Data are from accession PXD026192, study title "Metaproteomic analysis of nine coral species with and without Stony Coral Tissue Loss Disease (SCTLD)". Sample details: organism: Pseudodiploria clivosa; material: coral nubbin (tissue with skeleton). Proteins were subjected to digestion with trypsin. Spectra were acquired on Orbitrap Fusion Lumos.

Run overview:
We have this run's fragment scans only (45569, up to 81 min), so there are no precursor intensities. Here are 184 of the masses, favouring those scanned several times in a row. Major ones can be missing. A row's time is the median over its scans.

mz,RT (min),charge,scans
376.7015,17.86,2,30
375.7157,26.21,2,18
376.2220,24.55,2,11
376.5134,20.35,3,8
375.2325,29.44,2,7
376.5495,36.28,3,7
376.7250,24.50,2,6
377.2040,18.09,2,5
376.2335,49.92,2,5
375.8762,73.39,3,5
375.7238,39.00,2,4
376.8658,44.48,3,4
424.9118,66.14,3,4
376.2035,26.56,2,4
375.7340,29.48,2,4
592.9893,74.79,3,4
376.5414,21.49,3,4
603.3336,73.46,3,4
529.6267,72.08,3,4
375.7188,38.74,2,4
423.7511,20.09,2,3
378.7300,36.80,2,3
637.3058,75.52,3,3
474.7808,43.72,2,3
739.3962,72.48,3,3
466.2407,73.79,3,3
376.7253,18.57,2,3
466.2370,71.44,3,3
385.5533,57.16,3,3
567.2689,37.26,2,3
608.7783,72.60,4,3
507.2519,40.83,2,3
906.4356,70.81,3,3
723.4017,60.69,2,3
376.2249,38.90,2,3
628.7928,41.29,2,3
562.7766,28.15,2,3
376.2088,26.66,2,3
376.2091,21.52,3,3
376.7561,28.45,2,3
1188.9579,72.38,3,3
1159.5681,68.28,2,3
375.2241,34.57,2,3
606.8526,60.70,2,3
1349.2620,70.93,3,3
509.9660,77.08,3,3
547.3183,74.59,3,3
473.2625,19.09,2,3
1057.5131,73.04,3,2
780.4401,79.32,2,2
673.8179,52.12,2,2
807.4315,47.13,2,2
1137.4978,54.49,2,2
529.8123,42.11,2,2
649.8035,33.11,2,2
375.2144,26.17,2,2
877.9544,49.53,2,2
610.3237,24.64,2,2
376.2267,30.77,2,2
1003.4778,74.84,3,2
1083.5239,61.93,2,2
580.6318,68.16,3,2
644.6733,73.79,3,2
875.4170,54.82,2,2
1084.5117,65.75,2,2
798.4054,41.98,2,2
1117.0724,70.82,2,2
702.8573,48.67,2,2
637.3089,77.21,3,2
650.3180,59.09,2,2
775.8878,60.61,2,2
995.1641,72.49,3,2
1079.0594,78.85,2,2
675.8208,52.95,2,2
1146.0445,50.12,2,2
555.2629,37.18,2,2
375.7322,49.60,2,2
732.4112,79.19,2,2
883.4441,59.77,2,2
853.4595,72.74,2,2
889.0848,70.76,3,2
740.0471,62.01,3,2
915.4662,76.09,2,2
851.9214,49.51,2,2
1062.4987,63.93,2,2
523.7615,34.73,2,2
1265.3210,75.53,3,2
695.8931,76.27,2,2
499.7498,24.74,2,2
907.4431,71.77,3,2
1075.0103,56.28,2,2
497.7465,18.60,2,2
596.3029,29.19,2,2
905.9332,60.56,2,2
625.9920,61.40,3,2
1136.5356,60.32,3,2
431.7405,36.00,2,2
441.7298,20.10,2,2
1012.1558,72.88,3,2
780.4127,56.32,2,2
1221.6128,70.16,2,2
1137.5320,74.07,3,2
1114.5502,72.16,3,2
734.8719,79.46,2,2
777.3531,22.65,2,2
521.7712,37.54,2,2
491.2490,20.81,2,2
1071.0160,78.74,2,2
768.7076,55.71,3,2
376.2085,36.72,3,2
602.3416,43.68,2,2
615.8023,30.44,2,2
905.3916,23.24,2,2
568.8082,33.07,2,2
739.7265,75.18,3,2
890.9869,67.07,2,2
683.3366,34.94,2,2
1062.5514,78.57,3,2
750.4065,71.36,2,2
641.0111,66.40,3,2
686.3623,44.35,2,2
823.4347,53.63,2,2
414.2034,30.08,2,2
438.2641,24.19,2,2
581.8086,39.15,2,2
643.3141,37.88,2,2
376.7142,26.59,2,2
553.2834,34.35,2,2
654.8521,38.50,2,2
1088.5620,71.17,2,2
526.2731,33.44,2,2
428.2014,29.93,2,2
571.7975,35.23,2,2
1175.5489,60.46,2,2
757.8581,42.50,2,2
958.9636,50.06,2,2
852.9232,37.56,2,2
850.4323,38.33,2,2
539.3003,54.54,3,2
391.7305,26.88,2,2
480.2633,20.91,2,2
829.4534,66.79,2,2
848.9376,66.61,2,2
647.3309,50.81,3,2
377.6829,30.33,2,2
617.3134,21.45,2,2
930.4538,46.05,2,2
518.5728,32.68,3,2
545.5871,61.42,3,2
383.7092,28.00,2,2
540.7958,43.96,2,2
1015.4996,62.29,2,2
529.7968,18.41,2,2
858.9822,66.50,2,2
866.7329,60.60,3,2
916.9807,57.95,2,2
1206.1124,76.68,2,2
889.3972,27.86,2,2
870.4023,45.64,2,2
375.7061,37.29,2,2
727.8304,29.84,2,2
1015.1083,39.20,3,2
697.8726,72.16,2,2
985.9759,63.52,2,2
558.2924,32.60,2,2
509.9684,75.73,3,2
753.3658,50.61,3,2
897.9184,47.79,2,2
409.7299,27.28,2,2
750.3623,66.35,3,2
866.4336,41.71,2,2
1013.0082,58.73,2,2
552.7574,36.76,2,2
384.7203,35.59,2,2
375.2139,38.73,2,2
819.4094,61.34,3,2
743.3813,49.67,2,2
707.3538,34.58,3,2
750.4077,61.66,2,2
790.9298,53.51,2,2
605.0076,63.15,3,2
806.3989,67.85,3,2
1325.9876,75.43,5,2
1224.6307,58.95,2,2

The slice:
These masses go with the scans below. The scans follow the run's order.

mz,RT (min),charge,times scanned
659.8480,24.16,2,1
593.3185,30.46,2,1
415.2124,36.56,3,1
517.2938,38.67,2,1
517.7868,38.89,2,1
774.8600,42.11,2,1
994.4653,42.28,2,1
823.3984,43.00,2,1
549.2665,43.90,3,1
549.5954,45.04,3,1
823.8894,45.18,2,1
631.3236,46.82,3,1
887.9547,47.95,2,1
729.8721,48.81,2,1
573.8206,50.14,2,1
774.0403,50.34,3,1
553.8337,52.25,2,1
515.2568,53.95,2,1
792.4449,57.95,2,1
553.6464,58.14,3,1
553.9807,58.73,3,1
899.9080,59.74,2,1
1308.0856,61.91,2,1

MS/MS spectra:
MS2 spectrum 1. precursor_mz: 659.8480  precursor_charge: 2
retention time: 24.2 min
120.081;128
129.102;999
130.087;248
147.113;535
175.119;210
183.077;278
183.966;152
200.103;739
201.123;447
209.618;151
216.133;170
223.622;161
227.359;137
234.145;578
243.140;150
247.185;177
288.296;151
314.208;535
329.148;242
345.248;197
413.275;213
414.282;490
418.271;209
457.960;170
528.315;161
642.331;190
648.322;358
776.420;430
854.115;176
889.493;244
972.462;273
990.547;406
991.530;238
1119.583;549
Interpreted peaks: 147.113 = y1 +K, 234.145 = y2 +S, 418.271 = y4 +AL, 648.322 = y6 +N[Deamidated]D, 776.420 = y7 +K, 889.493 = y8 +L, 990.547 = y9 +T, 1119.583 = y10 +E, 200.103 = b2 +AQ, 329.148 = b3 +E, 972.462 = b9, 129.102 = y1-H2O, 130.087 = y1-NH3, 216.133 = y2-H2O, 183.077 = b2-NH3, 201.123 = internal LS
Sequence: AQETLKN[Deamidated]DALSK, probability 0.95

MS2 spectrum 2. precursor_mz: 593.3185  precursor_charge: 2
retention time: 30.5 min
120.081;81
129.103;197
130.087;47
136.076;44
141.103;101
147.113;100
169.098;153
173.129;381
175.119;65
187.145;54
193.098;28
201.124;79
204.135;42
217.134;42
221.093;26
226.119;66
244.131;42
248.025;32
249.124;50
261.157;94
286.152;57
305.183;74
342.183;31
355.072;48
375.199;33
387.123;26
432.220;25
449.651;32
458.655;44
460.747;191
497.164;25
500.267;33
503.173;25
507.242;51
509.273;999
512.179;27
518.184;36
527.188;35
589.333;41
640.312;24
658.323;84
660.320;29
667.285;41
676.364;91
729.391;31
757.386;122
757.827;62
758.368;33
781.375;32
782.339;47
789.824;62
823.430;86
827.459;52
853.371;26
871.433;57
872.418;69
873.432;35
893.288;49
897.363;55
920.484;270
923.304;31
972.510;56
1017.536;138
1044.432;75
Interpreted peaks: 147.113 = y1 +K, 261.157 = y2 +N, 589.333 = y6, 676.364 = y7 +S, 823.430 = y8 +F, 920.484 = y9 +P, 460.747 = y9++, 1017.536 = y10 +P, 509.273 = y10++, 169.098 = b2 +PA, 129.103 = y1-H2O, 130.087 = y1-NH3, 244.131 = y2-NH3, 500.267 = y10-H2O++, 141.103 = a2, 342.183 = internal PPF, 120.081 = F immonium
Sequence: PAPPFSGTAVNK, probability 0.99

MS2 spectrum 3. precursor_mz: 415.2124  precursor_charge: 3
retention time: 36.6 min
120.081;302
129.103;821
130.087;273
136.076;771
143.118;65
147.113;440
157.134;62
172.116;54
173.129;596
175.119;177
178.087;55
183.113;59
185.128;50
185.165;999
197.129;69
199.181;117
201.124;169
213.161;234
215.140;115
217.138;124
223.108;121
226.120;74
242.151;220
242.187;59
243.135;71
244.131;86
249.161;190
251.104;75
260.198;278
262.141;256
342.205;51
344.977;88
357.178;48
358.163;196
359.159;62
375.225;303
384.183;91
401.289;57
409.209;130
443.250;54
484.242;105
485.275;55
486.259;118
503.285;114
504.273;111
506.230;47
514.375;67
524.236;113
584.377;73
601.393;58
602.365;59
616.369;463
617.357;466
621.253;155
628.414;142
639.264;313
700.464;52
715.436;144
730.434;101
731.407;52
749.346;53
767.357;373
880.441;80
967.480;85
Interpreted peaks: 147.113 = y1 +K, 262.141 = y2 +D, 409.209 = y3 +F, 524.236 = y4 +D, 639.264 = y5 +D, 767.357 = y6 +K, 384.183 = y6++, 880.441 = y7 +I, 967.480 = y8 +S, 484.242 = y8++, 129.103 = y1-H2O, 130.087 = y1-NH3, 244.131 = y2-H2O, 506.230 = y4-H2O, 621.253 = y5-H2O, 749.346 = y6-H2O, 249.161 = a2, 359.159 = internal KDD, 120.081 = F immonium, 136.076 = Y immonium
Sequence: IYSIKDDFDK, probability 0.99

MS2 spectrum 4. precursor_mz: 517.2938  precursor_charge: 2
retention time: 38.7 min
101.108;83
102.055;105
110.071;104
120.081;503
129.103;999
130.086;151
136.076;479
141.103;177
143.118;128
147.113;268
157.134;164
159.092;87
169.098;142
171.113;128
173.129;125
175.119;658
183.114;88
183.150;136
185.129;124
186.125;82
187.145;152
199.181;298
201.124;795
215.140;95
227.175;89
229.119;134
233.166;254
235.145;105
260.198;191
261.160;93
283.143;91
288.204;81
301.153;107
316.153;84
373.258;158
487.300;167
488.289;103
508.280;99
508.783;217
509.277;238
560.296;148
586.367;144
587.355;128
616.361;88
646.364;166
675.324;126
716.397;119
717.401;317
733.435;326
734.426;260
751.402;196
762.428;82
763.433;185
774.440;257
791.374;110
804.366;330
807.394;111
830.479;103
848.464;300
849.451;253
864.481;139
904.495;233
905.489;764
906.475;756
Interpreted peaks: 175.119 = y1 +R, 373.258 = y3 +VV, 487.300 = y4 +N, 586.367 = y5 +V, 733.435 = y6 +F, 848.464 = y7 +N[Deamidated], 905.489 = y8 +G, 186.125 = b2 +KG, 301.153 = b3 +N[Deamidated], 169.098 = b2-NH3, 283.143 = b3-H2O, 101.108 = a1, 508.783 = p-NH3++, 120.081 = F immonium
Sequence: KGN[Deamidated]FVNVVR, probability 0.90; or KGNFVN[Deamidated]VVR, probability 0.10

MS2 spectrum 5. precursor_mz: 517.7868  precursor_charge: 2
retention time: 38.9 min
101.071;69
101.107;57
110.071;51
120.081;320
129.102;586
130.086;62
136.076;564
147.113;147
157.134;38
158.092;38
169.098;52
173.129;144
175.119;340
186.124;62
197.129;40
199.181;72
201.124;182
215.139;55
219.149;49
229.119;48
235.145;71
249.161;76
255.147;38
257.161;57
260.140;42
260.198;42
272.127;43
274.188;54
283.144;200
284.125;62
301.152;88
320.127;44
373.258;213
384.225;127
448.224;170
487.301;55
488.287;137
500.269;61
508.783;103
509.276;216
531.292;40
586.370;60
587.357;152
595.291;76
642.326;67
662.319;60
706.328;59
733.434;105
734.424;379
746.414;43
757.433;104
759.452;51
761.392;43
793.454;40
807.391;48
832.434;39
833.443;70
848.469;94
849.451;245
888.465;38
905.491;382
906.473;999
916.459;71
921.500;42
Relative to scan 4, this peptide measures about 0.99 Da heavier. Recurring here: scan 4's b2, b3, y1 and y3. Shifted by that mass: that scan's y4 to 488.287, y5 to 587.357, y6 to 734.424, y7 to 849.451, y8 to 906.473.
Interpreted peaks: 175.119 = y1 +R, 274.188 = y2 +V, 373.258 = y3 +V, 488.287 = y4 +N[Deamidated], 587.357 = y5 +V, 734.424 = y6 +F, 849.451 = y7 +N[Deamidated], 906.473 = y8 +G, 186.124 = b2 +KG, 301.152 = b3 +N[Deamidated], 448.224 = b4 +F, 662.319 = b6 +VN[Deamidated], 761.392 = b7 +V, 158.092 = y1-NH3, 257.161 = y2-NH3, 832.434 = y7-NH3, 169.098 = b2-NH3, 283.144 = b3-H2O, 284.125 = b3-NH3, 101.107 = a1, 508.783 = p-H2O++, 509.276 = p-NH3++, 320.127 = internal GN[Deamidated]F, 120.081 = F immonium
Sequence: KGN[Deamidated]FVN[Deamidated]VVR, probability 0.99

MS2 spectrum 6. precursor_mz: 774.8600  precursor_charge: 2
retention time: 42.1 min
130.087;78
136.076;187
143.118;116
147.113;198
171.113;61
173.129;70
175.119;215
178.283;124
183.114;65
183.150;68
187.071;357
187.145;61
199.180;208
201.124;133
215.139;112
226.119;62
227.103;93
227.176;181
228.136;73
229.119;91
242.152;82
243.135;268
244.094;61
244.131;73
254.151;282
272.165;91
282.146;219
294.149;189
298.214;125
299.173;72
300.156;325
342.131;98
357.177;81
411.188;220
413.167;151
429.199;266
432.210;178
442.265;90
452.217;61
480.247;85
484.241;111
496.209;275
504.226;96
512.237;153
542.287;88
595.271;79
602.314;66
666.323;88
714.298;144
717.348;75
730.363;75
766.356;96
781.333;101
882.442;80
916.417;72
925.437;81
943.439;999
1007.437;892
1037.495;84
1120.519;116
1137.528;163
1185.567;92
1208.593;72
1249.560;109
Interpreted peaks: 147.113 = y1 +K, 294.149 = y2 +M[Oxidation], 496.209 = y4 +SD, 595.271 = y5 +V, 666.323 = y6 +A, 781.333 = y7 +N[Deamidated], 1007.437 = y9 +PE, 504.226 = y9++, 1120.519 = y10 +L, 1249.560 = y11 +E, 187.071 = b2 +EG, 300.156 = b3 +I, 429.199 = b4 +E, 542.287 = b5 +L, 130.087 = y1-NH3, 432.210 = y4-CH4SO, 602.314 = y6-CH4SO, 943.439 = y9-CH4SO, 1185.567 = y11-CH4SO, 282.146 = b3-H2O, 411.188 = b4-H2O, 272.165 = a3, 766.356 = p-NH3++, 342.131 = internal PEN[Deamidated], 413.167 = internal PEN[Deamidated]A, 512.237 = internal PEN[Deamidated]AV
Sequence: EGIELPEN[Deamidated]AVSDM[Oxidation]K, probability 0.98

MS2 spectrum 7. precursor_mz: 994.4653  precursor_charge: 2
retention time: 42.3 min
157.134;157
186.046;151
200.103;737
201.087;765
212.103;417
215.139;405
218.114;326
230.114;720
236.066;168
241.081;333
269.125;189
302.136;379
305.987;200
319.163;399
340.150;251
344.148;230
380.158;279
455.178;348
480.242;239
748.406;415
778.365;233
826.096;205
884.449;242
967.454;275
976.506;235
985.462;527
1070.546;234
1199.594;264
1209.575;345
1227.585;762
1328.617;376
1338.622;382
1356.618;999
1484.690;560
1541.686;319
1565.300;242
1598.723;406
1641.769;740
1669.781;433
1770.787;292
Interpreted peaks: 218.114 = y2 +QA, 319.163 = y3 +T, 985.462 = b8, 1227.585 = b10 +LE, 1356.618 = b11 +E, 1484.690 = b12 +Q, 1541.686 = b13 +G, 1598.723 = b14 +G, 1669.781 = b15 +A, 1770.787 = b16 +T, 200.103 = y2-H2O, 201.087 = y2-NH3, 302.136 = y3-NH3, 340.150 = b3-H2O, 455.178 = b4-H2O, 967.454 = b8-H2O, 1209.575 = b10-H2O, 1338.622 = b11-H2O, 215.139 = a2, 1199.594 = a10, 1641.769 = a15, 212.103 = internal TQ-H2O, 230.114 = internal TQ, 344.148 = internal LDD
Sequence: ELDDLNERLEEQGGATQA, probability 0.90

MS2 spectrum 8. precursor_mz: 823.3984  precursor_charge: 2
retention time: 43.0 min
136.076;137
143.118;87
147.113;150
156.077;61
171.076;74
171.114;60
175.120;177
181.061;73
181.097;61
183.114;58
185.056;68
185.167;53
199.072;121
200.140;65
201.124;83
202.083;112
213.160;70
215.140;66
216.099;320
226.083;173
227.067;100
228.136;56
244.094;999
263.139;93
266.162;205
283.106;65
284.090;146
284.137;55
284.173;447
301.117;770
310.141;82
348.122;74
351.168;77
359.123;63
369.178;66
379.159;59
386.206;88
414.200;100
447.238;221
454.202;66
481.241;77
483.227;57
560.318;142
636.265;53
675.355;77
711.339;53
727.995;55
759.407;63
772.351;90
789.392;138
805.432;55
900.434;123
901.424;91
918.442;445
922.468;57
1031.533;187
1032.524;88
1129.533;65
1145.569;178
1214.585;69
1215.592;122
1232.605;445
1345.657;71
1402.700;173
Interpreted peaks: 147.113 = y1 +K, 284.173 = y2 +H, 447.238 = y3 +Y, 560.318 = y4 +L, 675.355 = y5 +D, 789.392 = y6 +N, 918.442 = y7 +E, 1031.533 = y8 +I, 1145.569 = y9 +N, 1232.605 = y10 +S, 1345.657 = y11 +L, 1402.700 = y12 +G, 244.094 = b2 +NE, 301.117 = b3 +G, 414.200 = b4 +L, 266.162 = y2-H2O, 772.351 = y6-NH3, 900.434 = y7-H2O, 901.424 = y7-NH3, 1214.585 = y10-H2O, 1215.592 = y10-NH3, 226.083 = b2-H2O, 227.067 = b2-NH3, 283.106 = b3-H2O, 284.090 = b3-NH3, 483.227 = b5-H2O, 711.339 = b7-NH3, 216.099 = a2, 386.206 = a4, 143.118 = internal GL-CO, 171.114 = internal GL, 183.114 = internal LS-H2O, 200.140 = internal NI-CO, 201.124 = internal LS, 202.083 = internal SN, 228.136 = internal NI, 359.123 = internal END, 136.076 = Y immonium
Sequence: NEGLSNIENDLYHK, probability 0.99

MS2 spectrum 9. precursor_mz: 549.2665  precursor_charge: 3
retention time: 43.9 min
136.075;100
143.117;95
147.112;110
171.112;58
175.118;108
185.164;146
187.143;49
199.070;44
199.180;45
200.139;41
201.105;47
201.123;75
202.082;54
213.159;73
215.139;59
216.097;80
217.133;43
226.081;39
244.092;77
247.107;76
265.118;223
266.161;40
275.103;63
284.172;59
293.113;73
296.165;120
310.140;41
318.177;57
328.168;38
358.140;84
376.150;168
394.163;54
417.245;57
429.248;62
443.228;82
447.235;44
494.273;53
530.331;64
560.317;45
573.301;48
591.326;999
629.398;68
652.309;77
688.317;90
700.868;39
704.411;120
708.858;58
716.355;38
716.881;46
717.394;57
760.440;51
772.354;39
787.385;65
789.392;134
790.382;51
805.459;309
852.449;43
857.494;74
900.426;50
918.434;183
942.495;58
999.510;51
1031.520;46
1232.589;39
Same neutral mass as scan 8, at another charge. Recurring here: that scan's y1, y2, y3, y4, y6, y7, y8 and y10.
Interpreted peaks: 147.112 = y1 +K, 284.172 = y2 +H, 447.235 = y3 +Y, 560.317 = y4 +L, 789.392 = y6 +ND, 918.434 = y7 +E, 1031.520 = y8 +I, 1232.589 = y10 +SN, 244.092 = b2 +NE, 266.161 = y2-H2O, 772.354 = y6-NH3, 900.426 = y7-H2O, 226.081 = b2-H2O, 216.097 = a2, 136.075 = Y immonium
Sequence: NEGLSNIENDLYHK, probability 0.99

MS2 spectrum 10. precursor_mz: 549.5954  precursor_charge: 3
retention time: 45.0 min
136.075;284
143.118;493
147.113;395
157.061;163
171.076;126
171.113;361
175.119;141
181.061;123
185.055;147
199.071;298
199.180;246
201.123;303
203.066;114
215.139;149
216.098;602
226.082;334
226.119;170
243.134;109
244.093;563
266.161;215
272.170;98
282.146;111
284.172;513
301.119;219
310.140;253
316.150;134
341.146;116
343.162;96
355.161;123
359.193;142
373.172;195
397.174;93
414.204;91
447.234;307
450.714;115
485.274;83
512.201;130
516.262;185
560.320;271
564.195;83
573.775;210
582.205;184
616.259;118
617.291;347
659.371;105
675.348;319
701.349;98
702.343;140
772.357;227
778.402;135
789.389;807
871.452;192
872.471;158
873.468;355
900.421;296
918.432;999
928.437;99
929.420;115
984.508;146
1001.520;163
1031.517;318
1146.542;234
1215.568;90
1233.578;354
Against scan 8, this peptide measures about 0.98 Da heavier. The peaks in common include scan 8's y1, y2, y3, y4, y5, y6, y7 and y8. Shifted by that mass: scan 8's y9 to 1146.542, y10 to 1233.578.
Interpreted peaks: 147.113 = y1 +K, 284.172 = y2 +H, 447.234 = y3 +Y, 560.320 = y4 +L, 675.348 = y5 +D, 789.389 = y6 +N, 918.432 = y7 +E, 1031.517 = y8 +I, 516.262 = y8++, 1146.542 = y9 +N[Deamidated], 573.775 = y9++, 1233.578 = y10 +S, 617.291 = y10++, 702.343 = y12++ +GL, 244.093 = b2 +NE, 616.259 = b6, 266.161 = y2-H2O, 772.357 = y6-NH3, 900.421 = y7-H2O, 450.714 = y7-H2O++, 1215.568 = y10-H2O, 226.082 = b2-H2O, 397.174 = b4-NH3, 216.098 = a2, 143.118 = internal GL-CO, 171.113 = internal GL, 185.055 = internal SN[Deamidated]-H2O, 201.123 = internal LS, 203.066 = internal SN[Deamidated], 215.139 = internal IE-CO, 243.134 = internal IE, 316.150 = internal LSN[Deamidated], 343.162 = internal NDL, 373.172 = internal GLSN[Deamidated], 136.075 = Y immonium
Sequence: NEGLSN[Deamidated]IENDLYHK, probability 0.99

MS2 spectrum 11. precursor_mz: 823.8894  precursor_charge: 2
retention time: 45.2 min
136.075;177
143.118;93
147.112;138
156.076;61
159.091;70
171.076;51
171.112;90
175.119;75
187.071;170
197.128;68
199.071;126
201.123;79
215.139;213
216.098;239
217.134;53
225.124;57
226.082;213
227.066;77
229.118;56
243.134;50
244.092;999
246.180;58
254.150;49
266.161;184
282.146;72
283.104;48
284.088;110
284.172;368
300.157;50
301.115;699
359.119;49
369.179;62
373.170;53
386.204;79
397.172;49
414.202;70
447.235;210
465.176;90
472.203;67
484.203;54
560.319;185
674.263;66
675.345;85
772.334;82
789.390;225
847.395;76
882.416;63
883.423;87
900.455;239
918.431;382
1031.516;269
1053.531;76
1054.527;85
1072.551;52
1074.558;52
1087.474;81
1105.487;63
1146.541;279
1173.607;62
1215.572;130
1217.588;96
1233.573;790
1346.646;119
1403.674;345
The same neutral mass as scan 10, at another charge and at about the same time. Recurring here: that scan's y3, y4, y5, y6, y7, y8, y9 and y10.
Interpreted peaks: 147.112 = y1 +K, 284.172 = y2 +H, 447.235 = y3 +Y, 560.319 = y4 +L, 675.345 = y5 +D, 789.390 = y6 +N, 918.431 = y7 +E, 1031.516 = y8 +I, 1146.541 = y9 +N[Deamidated], 1233.573 = y10 +S, 1346.646 = y11 +L, 1403.674 = y12 +G, 244.092 = b2 +NE, 301.115 = b3 +G, 414.202 = b4 +L, 266.161 = y2-H2O, 1215.572 = y10-H2O, 226.082 = b2-H2O, 227.066 = b2-NH3, 283.104 = b3-H2O, 284.088 = b3-NH3, 397.172 = b4-NH3, 484.203 = b5-NH3, 216.098 = a2, 386.204 = a4, 143.118 = internal GL-CO, 171.112 = internal GL, 187.071 = internal EG, 201.123 = internal LS, 215.139 = internal IE-CO, 225.124 = internal IE-H2O, 229.118 = internal N[Deamidated]I, 243.134 = internal IE, 282.146 = internal EGL-H2O, 300.157 = internal EGL, 359.119 = internal END, 373.170 = internal GLSN[Deamidated], 472.203 = internal N[Deamidated]IEN, 136.075 = Y immonium
Sequence: NEGLSN[Deamidated]IENDLYHK, probability 0.99

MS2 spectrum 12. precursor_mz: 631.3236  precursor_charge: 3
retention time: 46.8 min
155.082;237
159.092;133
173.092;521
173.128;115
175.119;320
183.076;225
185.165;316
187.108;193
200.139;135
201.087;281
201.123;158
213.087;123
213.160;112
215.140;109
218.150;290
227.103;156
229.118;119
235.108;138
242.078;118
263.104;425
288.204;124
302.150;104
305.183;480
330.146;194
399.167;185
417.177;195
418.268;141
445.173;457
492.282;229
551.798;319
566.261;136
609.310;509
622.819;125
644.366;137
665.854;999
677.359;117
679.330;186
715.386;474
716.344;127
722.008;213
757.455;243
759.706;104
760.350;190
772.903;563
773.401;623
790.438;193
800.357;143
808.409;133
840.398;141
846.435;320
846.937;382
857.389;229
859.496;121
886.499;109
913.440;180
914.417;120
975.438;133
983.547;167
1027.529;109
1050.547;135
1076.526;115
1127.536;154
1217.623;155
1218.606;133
Interpreted peaks: 218.150 = y2 +AK, 305.183 = y3 +S, 418.268 = y4 +I, 859.496 = y8, 551.798 = y10++ +QD, 1217.623 = y11 +D, 609.310 = y11++, 665.854 = y12++ +I, 715.386 = y13++ +V, 772.903 = y14++ +N[Deamidated], 846.435 = y15++ +F, 201.087 = b2 +EA, 200.139 = y2-H2O, 201.123 = y2-NH3, 183.076 = b2-H2O, 330.146 = b3-H2O, 445.173 = b4-H2O, 173.092 = a2, 185.165 = internal VI-CO, 213.160 = internal VI, 229.118 = internal ID, 235.108 = internal FN[Deamidated]-CO, 263.104 = internal FN[Deamidated], 773.401 = y14++ 13C, 846.937 = y15++ 13C
Sequence: EAFN[Deamidated]VIDQDRDGIISAK, probability 0.99

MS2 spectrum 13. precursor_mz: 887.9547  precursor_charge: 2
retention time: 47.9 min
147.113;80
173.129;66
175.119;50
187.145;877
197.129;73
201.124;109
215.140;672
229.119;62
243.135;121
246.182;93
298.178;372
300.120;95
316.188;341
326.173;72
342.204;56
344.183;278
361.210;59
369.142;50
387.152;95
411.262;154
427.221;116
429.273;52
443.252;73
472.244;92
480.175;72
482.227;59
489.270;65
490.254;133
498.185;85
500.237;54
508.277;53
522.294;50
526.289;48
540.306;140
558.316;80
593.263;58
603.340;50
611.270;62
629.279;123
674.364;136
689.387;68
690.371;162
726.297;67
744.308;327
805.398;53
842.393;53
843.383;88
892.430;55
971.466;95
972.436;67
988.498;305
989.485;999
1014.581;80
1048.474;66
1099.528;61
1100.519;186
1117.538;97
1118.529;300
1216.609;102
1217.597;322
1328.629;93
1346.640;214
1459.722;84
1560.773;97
Interpreted peaks: 147.113 = y1 +K, 246.182 = y2 +V, 361.210 = y3 +N[Deamidated], 490.254 = y4 +E, 603.340 = y5 +I, 690.371 = y6 +S, 805.398 = y7 +D, 892.430 = y8 +S, 989.485 = y9 +P, 1118.529 = y10 +E, 1217.597 = y11 +V, 1346.640 = y12 +E, 1459.722 = y13 +L, 1560.773 = y14 +T, 215.140 = b2 +TI, 316.188 = b3 +T, 429.273 = b4 +L, 558.316 = b5 +E, 344.183 = y3-NH3, 472.244 = y4-H2O, 971.466 = y9-H2O, 1100.519 = y10-H2O, 1328.629 = y12-H2O, 197.129 = b2-H2O, 298.178 = b3-H2O, 411.262 = b4-H2O, 540.306 = b5-H2O, 187.145 = a2, 173.129 = internal SI-CO, 201.124 = internal SI, 229.119 = internal EV, 243.135 = internal LE, 300.120 = internal PSD, 326.173 = internal VEP, 342.204 = internal LEV, 387.152 = internal PSDS, 443.252 = internal TLEV, 500.237 = internal PSDSI, 629.279 = internal PSDSIE
Sequence: TITLEVEPSDSIEN[Deamidated]VK, probability 0.98

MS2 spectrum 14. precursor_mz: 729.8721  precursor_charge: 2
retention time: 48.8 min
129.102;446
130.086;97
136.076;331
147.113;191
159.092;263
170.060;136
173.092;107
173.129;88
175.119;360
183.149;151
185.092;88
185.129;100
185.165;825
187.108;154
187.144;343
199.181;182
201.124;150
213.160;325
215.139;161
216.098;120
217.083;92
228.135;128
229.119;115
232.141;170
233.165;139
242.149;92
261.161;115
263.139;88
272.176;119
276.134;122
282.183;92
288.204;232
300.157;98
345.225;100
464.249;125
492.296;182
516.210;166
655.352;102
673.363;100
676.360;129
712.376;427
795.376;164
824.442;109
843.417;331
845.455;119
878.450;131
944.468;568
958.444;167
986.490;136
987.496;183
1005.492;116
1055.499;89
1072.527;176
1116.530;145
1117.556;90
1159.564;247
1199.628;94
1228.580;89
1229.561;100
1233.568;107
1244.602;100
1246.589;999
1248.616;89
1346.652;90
Interpreted peaks: 175.119 = y1 +R, 232.141 = y2 +G, 345.225 = y3 +L, 492.296 = y4 +F, 655.352 = y5 +Y, 712.376 = y6 +G, 843.417 = y7 +M, 944.468 = y8 +T, 1072.527 = y9 +Q, 1159.564 = y10 +S, 1246.589 = y11 +S, 213.160 = b2 +IV, 1055.499 = y9-NH3, 1228.580 = y11-H2O, 1229.561 = y11-NH3, 282.183 = b3-H2O, 185.165 = a2, 187.108 = internal VS, 216.098 = internal SQ, 233.165 = internal FL-CO, 261.161 = internal FL, 136.076 = Y immonium
Sequence: IVSSQTMGYFLGR, probability 0.90

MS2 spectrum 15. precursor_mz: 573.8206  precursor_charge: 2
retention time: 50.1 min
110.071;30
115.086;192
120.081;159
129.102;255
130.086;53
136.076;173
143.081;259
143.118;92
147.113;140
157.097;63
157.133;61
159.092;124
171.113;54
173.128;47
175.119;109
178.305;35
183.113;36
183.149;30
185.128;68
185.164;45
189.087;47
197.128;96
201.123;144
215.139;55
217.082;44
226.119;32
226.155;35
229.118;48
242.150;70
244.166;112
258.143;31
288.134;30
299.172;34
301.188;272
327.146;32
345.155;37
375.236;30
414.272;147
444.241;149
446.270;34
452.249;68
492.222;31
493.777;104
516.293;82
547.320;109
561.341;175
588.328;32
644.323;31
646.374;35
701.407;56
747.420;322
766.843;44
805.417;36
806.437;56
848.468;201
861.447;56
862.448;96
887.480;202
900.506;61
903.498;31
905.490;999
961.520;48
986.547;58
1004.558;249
Interpreted peaks: 147.113 = y1 +K, 244.166 = y2 +P, 301.188 = y3 +G, 414.272 = y4 +L, 561.341 = y5 +F, 747.420 = y6 +W, 848.468 = y7 +T, 905.490 = y8 +G, 1004.558 = y9 +V, 143.081 = b2 +AA, 242.150 = b3 +V, 299.172 = b4 +G, 129.102 = y1-H2O, 130.086 = y1-NH3, 226.155 = y2-H2O, 887.480 = y8-H2O, 444.241 = y8-H2O++, 986.547 = y9-H2O, 493.777 = y9-H2O++, 115.086 = a2, 143.118 = internal AV-CO, 157.097 = internal VG, 171.113 = internal AV, 258.143 = internal VGT, 288.134 = internal TW, 327.146 = internal GTW-H2O, 345.155 = internal GTW, 492.222 = internal GTWF, 120.081 = F immonium, 159.092 = W immonium
Sequence: AAVGTWFLGPK, probability 0.99

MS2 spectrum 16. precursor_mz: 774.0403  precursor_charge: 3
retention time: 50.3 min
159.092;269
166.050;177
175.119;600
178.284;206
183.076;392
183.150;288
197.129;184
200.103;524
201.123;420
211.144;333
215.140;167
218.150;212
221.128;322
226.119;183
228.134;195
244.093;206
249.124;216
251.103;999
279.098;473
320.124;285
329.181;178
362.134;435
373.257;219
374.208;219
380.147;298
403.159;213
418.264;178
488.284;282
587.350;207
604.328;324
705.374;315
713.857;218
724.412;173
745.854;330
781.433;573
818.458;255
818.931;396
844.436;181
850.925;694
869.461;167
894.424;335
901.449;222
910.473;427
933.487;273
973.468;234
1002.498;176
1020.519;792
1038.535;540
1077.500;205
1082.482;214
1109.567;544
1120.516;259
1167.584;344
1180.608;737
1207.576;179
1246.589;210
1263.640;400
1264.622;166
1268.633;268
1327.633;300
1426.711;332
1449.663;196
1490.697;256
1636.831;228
Interpreted peaks: 175.119 = y1 +R, 373.257 = y3 +VV, 488.284 = y4 +D, 587.350 = y5 +V, 724.412 = y6 +H, 781.433 = y7 +G, 910.473 = y8 +E, 1038.535 = y9 +Q, 1109.567 = y10 +A, 1180.608 = y11 +A, 1327.633 = y12 +M[Oxidation], 1490.697 = y13 +Y, 745.854 = y13++, 850.925 = y15++ +PL, 901.449 = y16++ +T, 200.103 = b2 +AQ, 1020.519 = y9-H2O, 1263.640 = y12-CH4SO, 1426.711 = y13-CH4SO, 713.857 = y13-CH4SO++, 818.931 = y15-CH4SO++, 183.076 = b2-NH3, 320.124 = internal N[Deamidated]GF, 374.208 = internal PLY
Sequence: AQN[Deamidated]GFTPLYM[Oxidation]AAQEGHVDVVR, probability 0.90

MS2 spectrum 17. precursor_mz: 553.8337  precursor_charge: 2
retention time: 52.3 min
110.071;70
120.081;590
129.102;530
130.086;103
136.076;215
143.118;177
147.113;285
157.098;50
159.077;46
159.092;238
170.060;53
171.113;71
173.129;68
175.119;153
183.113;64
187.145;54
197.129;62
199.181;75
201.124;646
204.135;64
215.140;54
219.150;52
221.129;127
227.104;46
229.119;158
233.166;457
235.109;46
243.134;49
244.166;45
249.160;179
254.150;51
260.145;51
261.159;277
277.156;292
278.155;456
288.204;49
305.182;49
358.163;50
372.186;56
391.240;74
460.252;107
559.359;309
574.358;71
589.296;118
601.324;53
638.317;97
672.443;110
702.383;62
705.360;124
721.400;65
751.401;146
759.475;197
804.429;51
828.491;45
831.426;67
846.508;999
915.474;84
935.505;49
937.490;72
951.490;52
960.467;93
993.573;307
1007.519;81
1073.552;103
Interpreted peaks: 175.119 = y1 +R, 288.204 = y2 +L, 559.359 = y5 +GTI, 672.443 = y6 +L, 759.475 = y7 +S, 846.508 = y8 +S, 993.573 = y9 +F, 261.159 = b2 +IF, 828.491 = y8-H2O, 233.166 = a2, 120.081 = F immonium
Sequence: IFSSLGTILR, probability 0.98

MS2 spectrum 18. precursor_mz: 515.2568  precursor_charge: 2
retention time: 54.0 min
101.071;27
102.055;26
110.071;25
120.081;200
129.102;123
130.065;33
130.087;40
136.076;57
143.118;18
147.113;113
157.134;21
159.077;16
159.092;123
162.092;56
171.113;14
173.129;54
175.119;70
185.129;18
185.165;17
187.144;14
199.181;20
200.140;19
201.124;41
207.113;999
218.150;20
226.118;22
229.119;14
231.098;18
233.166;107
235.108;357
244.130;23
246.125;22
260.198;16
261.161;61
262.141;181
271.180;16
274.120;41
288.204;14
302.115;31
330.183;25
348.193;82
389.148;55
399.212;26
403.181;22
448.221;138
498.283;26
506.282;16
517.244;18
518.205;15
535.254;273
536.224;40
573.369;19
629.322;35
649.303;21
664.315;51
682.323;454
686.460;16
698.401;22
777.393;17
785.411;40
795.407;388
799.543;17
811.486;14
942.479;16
Interpreted peaks: 147.113 = y1 +K, 262.141 = y2 +N[Deamidated], 448.221 = y3 +W, 535.254 = y4 +S, 682.323 = y5 +F, 795.407 = y6 +I, 942.479 = y7 +F, 235.108 = b2 +SF, 348.193 = b3 +I, 129.102 = y1-H2O, 130.087 = y1-NH3, 244.130 = y2-H2O, 517.244 = y4-H2O, 664.315 = y5-H2O, 777.393 = y6-H2O, 330.183 = b3-H2O, 207.113 = a2, 233.166 = internal FI-CO, 246.125 = internal SW-CO, 261.161 = internal FI, 274.120 = internal SW, 302.115 = internal WN[Deamidated], 389.148 = internal SWN[Deamidated], 120.081 = F immonium, 159.092 = W immonium
Sequence: SFIFSWN[Deamidated]K, probability 0.99

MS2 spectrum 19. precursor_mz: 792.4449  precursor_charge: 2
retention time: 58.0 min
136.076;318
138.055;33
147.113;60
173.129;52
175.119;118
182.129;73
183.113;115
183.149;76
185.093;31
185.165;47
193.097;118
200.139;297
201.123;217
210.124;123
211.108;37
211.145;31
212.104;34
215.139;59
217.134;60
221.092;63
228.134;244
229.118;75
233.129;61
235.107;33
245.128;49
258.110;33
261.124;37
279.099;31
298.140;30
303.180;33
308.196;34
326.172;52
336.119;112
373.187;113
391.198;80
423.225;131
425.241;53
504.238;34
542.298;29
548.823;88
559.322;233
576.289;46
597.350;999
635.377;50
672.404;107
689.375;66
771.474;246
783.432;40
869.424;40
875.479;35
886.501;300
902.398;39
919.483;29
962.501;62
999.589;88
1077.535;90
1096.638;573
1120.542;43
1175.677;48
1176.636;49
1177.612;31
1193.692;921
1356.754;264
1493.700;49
Interpreted peaks: 175.119 = y1 +R, 559.322 = y5, 672.404 = y6 +L, 771.474 = y7 +V, 886.501 = y8 +N[Deamidated], 999.589 = y9 +I, 1096.638 = y10 +P, 548.823 = y10++, 1193.692 = y11 +P, 597.350 = y11++, 1356.754 = y12 +Y, 228.134 = b2 +QV, 391.198 = b3 +Y, 245.128 = y2-NH3, 542.298 = y5-NH3, 1175.677 = y11-H2O, 210.124 = b2-H2O, 211.108 = b2-NH3, 373.187 = b3-H2O, 200.139 = a2, 783.432 = p-H2O++, 173.129 = internal SL-CO, 183.113 = internal SL-H2O, 183.149 = internal PI-CO, 185.093 = internal PS, 201.123 = internal SL, 211.145 = internal PI, 229.118 = internal IN[Deamidated], 233.129 = internal YP-CO, 261.124 = internal YP, 308.196 = internal PPI, 326.172 = internal PIN[Deamidated], 423.225 = internal PPIN[Deamidated], 425.241 = internal PIN[Deamidated]V, 635.377 = internal PPIN[Deamidated]VL, 136.076 = Y immonium
Sequence: QVYPPIN[Deamidated]VLPSLSR, probability 0.99

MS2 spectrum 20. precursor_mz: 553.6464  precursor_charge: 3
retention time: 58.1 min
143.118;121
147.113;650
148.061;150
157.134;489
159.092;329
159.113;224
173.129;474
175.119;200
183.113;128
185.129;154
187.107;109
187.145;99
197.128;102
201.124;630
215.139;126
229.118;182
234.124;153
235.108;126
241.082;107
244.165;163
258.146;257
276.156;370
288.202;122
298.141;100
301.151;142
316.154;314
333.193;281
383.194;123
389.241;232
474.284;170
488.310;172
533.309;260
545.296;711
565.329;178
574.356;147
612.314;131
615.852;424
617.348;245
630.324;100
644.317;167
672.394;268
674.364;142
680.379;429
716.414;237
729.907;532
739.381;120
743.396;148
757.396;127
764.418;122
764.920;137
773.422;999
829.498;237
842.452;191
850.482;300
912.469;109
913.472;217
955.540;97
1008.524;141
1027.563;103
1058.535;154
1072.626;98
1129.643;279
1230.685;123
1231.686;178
Interpreted peaks: 147.113 = y1 +K, 276.156 = y2 +E, 389.241 = y3 +L, 488.310 = y4 +V, 617.348 = y5 +E, 716.414 = y6 +V, 829.498 = y7 +L, 1072.626 = y9 +DK, 1129.643 = y10 +G, 565.329 = y10++, 1230.685 = y11 +T, 615.852 = y11++, 672.394 = y12++ +L, 729.907 = y13++ +D, 773.422 = y14++ +S, 201.124 = b2 +LS, 316.154 = b3 +D, 258.146 = y2-H2O, 764.418 = y14-H2O++, 764.920 = y14-NH3++, 183.113 = b2-H2O, 298.141 = b3-H2O, 173.129 = a2, 187.145 = internal LT-CO, 197.128 = internal LT-H2O, 215.139 = internal LT, 229.118 = internal DL, 301.151 = internal GDK, 1231.686 = y11 13C
Sequence: LSDLTGDKLVEVLEK, probability 0.99

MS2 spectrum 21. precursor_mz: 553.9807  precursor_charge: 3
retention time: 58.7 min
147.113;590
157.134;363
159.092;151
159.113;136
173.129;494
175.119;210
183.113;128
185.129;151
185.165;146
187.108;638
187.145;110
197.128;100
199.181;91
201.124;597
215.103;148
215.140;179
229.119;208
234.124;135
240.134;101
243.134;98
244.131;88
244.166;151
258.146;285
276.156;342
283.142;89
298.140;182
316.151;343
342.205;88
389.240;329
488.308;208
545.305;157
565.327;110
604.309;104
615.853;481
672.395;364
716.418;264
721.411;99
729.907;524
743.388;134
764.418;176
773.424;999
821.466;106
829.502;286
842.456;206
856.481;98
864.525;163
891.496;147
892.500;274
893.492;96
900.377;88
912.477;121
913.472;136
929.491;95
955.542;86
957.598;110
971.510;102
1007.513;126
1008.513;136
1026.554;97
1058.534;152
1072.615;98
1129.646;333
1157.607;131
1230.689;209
Interpreted peaks: 147.113 = y1 +K, 276.156 = y2 +E, 389.240 = y3 +L, 488.308 = y4 +V, 716.418 = y6 +VE, 829.502 = y7 +L, 957.598 = y8 +K, 1129.646 = y10 +GD, 565.327 = y10++, 1230.689 = y11 +T, 615.853 = y11++, 672.395 = y12++ +L, 729.907 = y13++ +D, 773.424 = y14++ +S, 201.124 = b2 +LS, 316.151 = b3 +D, 258.146 = y2-H2O, 764.418 = y14-H2O++, 183.113 = b2-H2O, 298.140 = b3-H2O, 173.129 = a2, 187.145 = internal LT-CO, 197.128 = internal LT-H2O, 215.140 = internal LT, 229.119 = internal DL, 243.134 = internal LE, 244.131 = internal DK, 342.205 = internal LVE
Sequence: LSDLTGDKLVEVLEK via the M+1 peak, probability 0.99

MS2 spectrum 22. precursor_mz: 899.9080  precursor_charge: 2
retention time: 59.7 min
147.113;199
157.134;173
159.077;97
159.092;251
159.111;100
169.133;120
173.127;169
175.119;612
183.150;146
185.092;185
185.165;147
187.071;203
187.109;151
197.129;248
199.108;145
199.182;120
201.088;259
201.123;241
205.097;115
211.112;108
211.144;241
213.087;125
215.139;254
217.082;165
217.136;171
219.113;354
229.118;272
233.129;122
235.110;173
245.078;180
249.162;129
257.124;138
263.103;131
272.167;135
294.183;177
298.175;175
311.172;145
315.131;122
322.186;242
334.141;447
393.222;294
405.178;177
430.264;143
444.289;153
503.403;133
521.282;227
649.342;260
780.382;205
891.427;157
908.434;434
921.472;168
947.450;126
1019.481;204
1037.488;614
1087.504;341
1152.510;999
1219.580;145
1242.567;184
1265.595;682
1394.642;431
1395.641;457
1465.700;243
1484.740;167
Interpreted peaks: 175.119 = y1 +R, 322.186 = y2 +F, 393.222 = y3 +A, 521.282 = y4 +Q, 649.342 = y5 +Q, 780.382 = y6 +M, 908.434 = y7 +Q, 1037.488 = y8 +E, 1152.510 = y9 +N[Deamidated], 1265.595 = y10 +L, 1394.642 = y11 +E, 187.071 = b2 +AD, 334.141 = b3 +F, 405.178 = b4 +A, 891.427 = y7-NH3, 1019.481 = y8-H2O, 159.077 = a2, 201.088 = internal AE, 201.123 = internal LN[Deamidated]-CO, 217.082 = internal N[Deamidated]E-CO, 219.113 = internal FA, 229.118 = internal LN[Deamidated], 235.110 = internal DF-CO, 245.078 = internal N[Deamidated]E, 257.124 = internal QQ, 263.103 = internal DF, 1395.641 = y11 13C
Sequence: ADFAELN[Deamidated]EQMQQAFR, probability 0.99

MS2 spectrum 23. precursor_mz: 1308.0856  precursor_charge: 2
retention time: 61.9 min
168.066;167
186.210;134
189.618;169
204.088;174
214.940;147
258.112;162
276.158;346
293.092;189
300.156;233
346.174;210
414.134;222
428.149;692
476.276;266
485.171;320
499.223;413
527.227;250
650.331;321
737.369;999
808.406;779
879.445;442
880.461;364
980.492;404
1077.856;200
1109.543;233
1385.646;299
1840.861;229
Interpreted peaks: 276.158 = y2 +EK, 476.276 = y4 +SL, 650.331 = y6 +SS, 737.369 = y7 +S, 808.406 = y8 +A, 879.445 = y9 +A, 980.492 = y10 +T, 300.156 = internal ALD
Sequence: LC[Carbamidomethyl]YM[Oxidation]ALDFEQEMSTAASSSSLEK via the M+1 peak, probability 0.55; or LC[Carbamidomethyl]YMALDFEQEM[Oxidation]STAASSSSLEK via the M+1 peak, probability 0.30

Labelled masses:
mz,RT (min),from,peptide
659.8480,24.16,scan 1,AQETLKN[Deamidated]DALSK
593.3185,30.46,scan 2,PAPPFSGTAVNK
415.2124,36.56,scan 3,IYSIKDDFDK
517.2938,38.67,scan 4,KGN[Deamidated]FVNVVR (site uncertain)
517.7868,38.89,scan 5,KGN[Deamidated]FVN[Deamidated]VVR
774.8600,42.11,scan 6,EGIELPEN[Deamidated]AVSDM[Oxidation]K
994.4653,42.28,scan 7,ELDDLNERLEEQGGATQA
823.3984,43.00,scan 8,NEGLSNIENDLYHK
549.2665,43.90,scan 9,NEGLSNIENDLYHK
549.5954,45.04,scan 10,NEGLSN[Deamidated]IENDLYHK
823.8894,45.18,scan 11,NEGLSN[Deamidated]IENDLYHK
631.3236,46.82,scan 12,EAFN[Deamidated]VIDQDRDGIISAK
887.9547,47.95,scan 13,TITLEVEPSDSIEN[Deamidated]VK
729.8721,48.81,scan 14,IVSSQTMGYFLGR
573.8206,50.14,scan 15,AAVGTWFLGPK
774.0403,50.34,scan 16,AQN[Deamidated]GFTPLYM[Oxidation]AAQEGHVDVVR
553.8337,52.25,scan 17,IFSSLGTILR
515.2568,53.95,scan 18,SFIFSWN[Deamidated]K
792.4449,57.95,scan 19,QVYPPIN[Deamidated]VLPSLSR
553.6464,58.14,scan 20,LSDLTGDKLVEVLEK
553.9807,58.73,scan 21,LSDLTGDKLVEVLEK via the M+1 peak
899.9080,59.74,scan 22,ADFAELN[Deamidated]EQMQQAFR
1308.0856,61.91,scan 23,LC[Carbamidomethyl]YM[Oxidation]ALDFEQEMSTAASSSSLEK via the M+1 peak (site uncertain)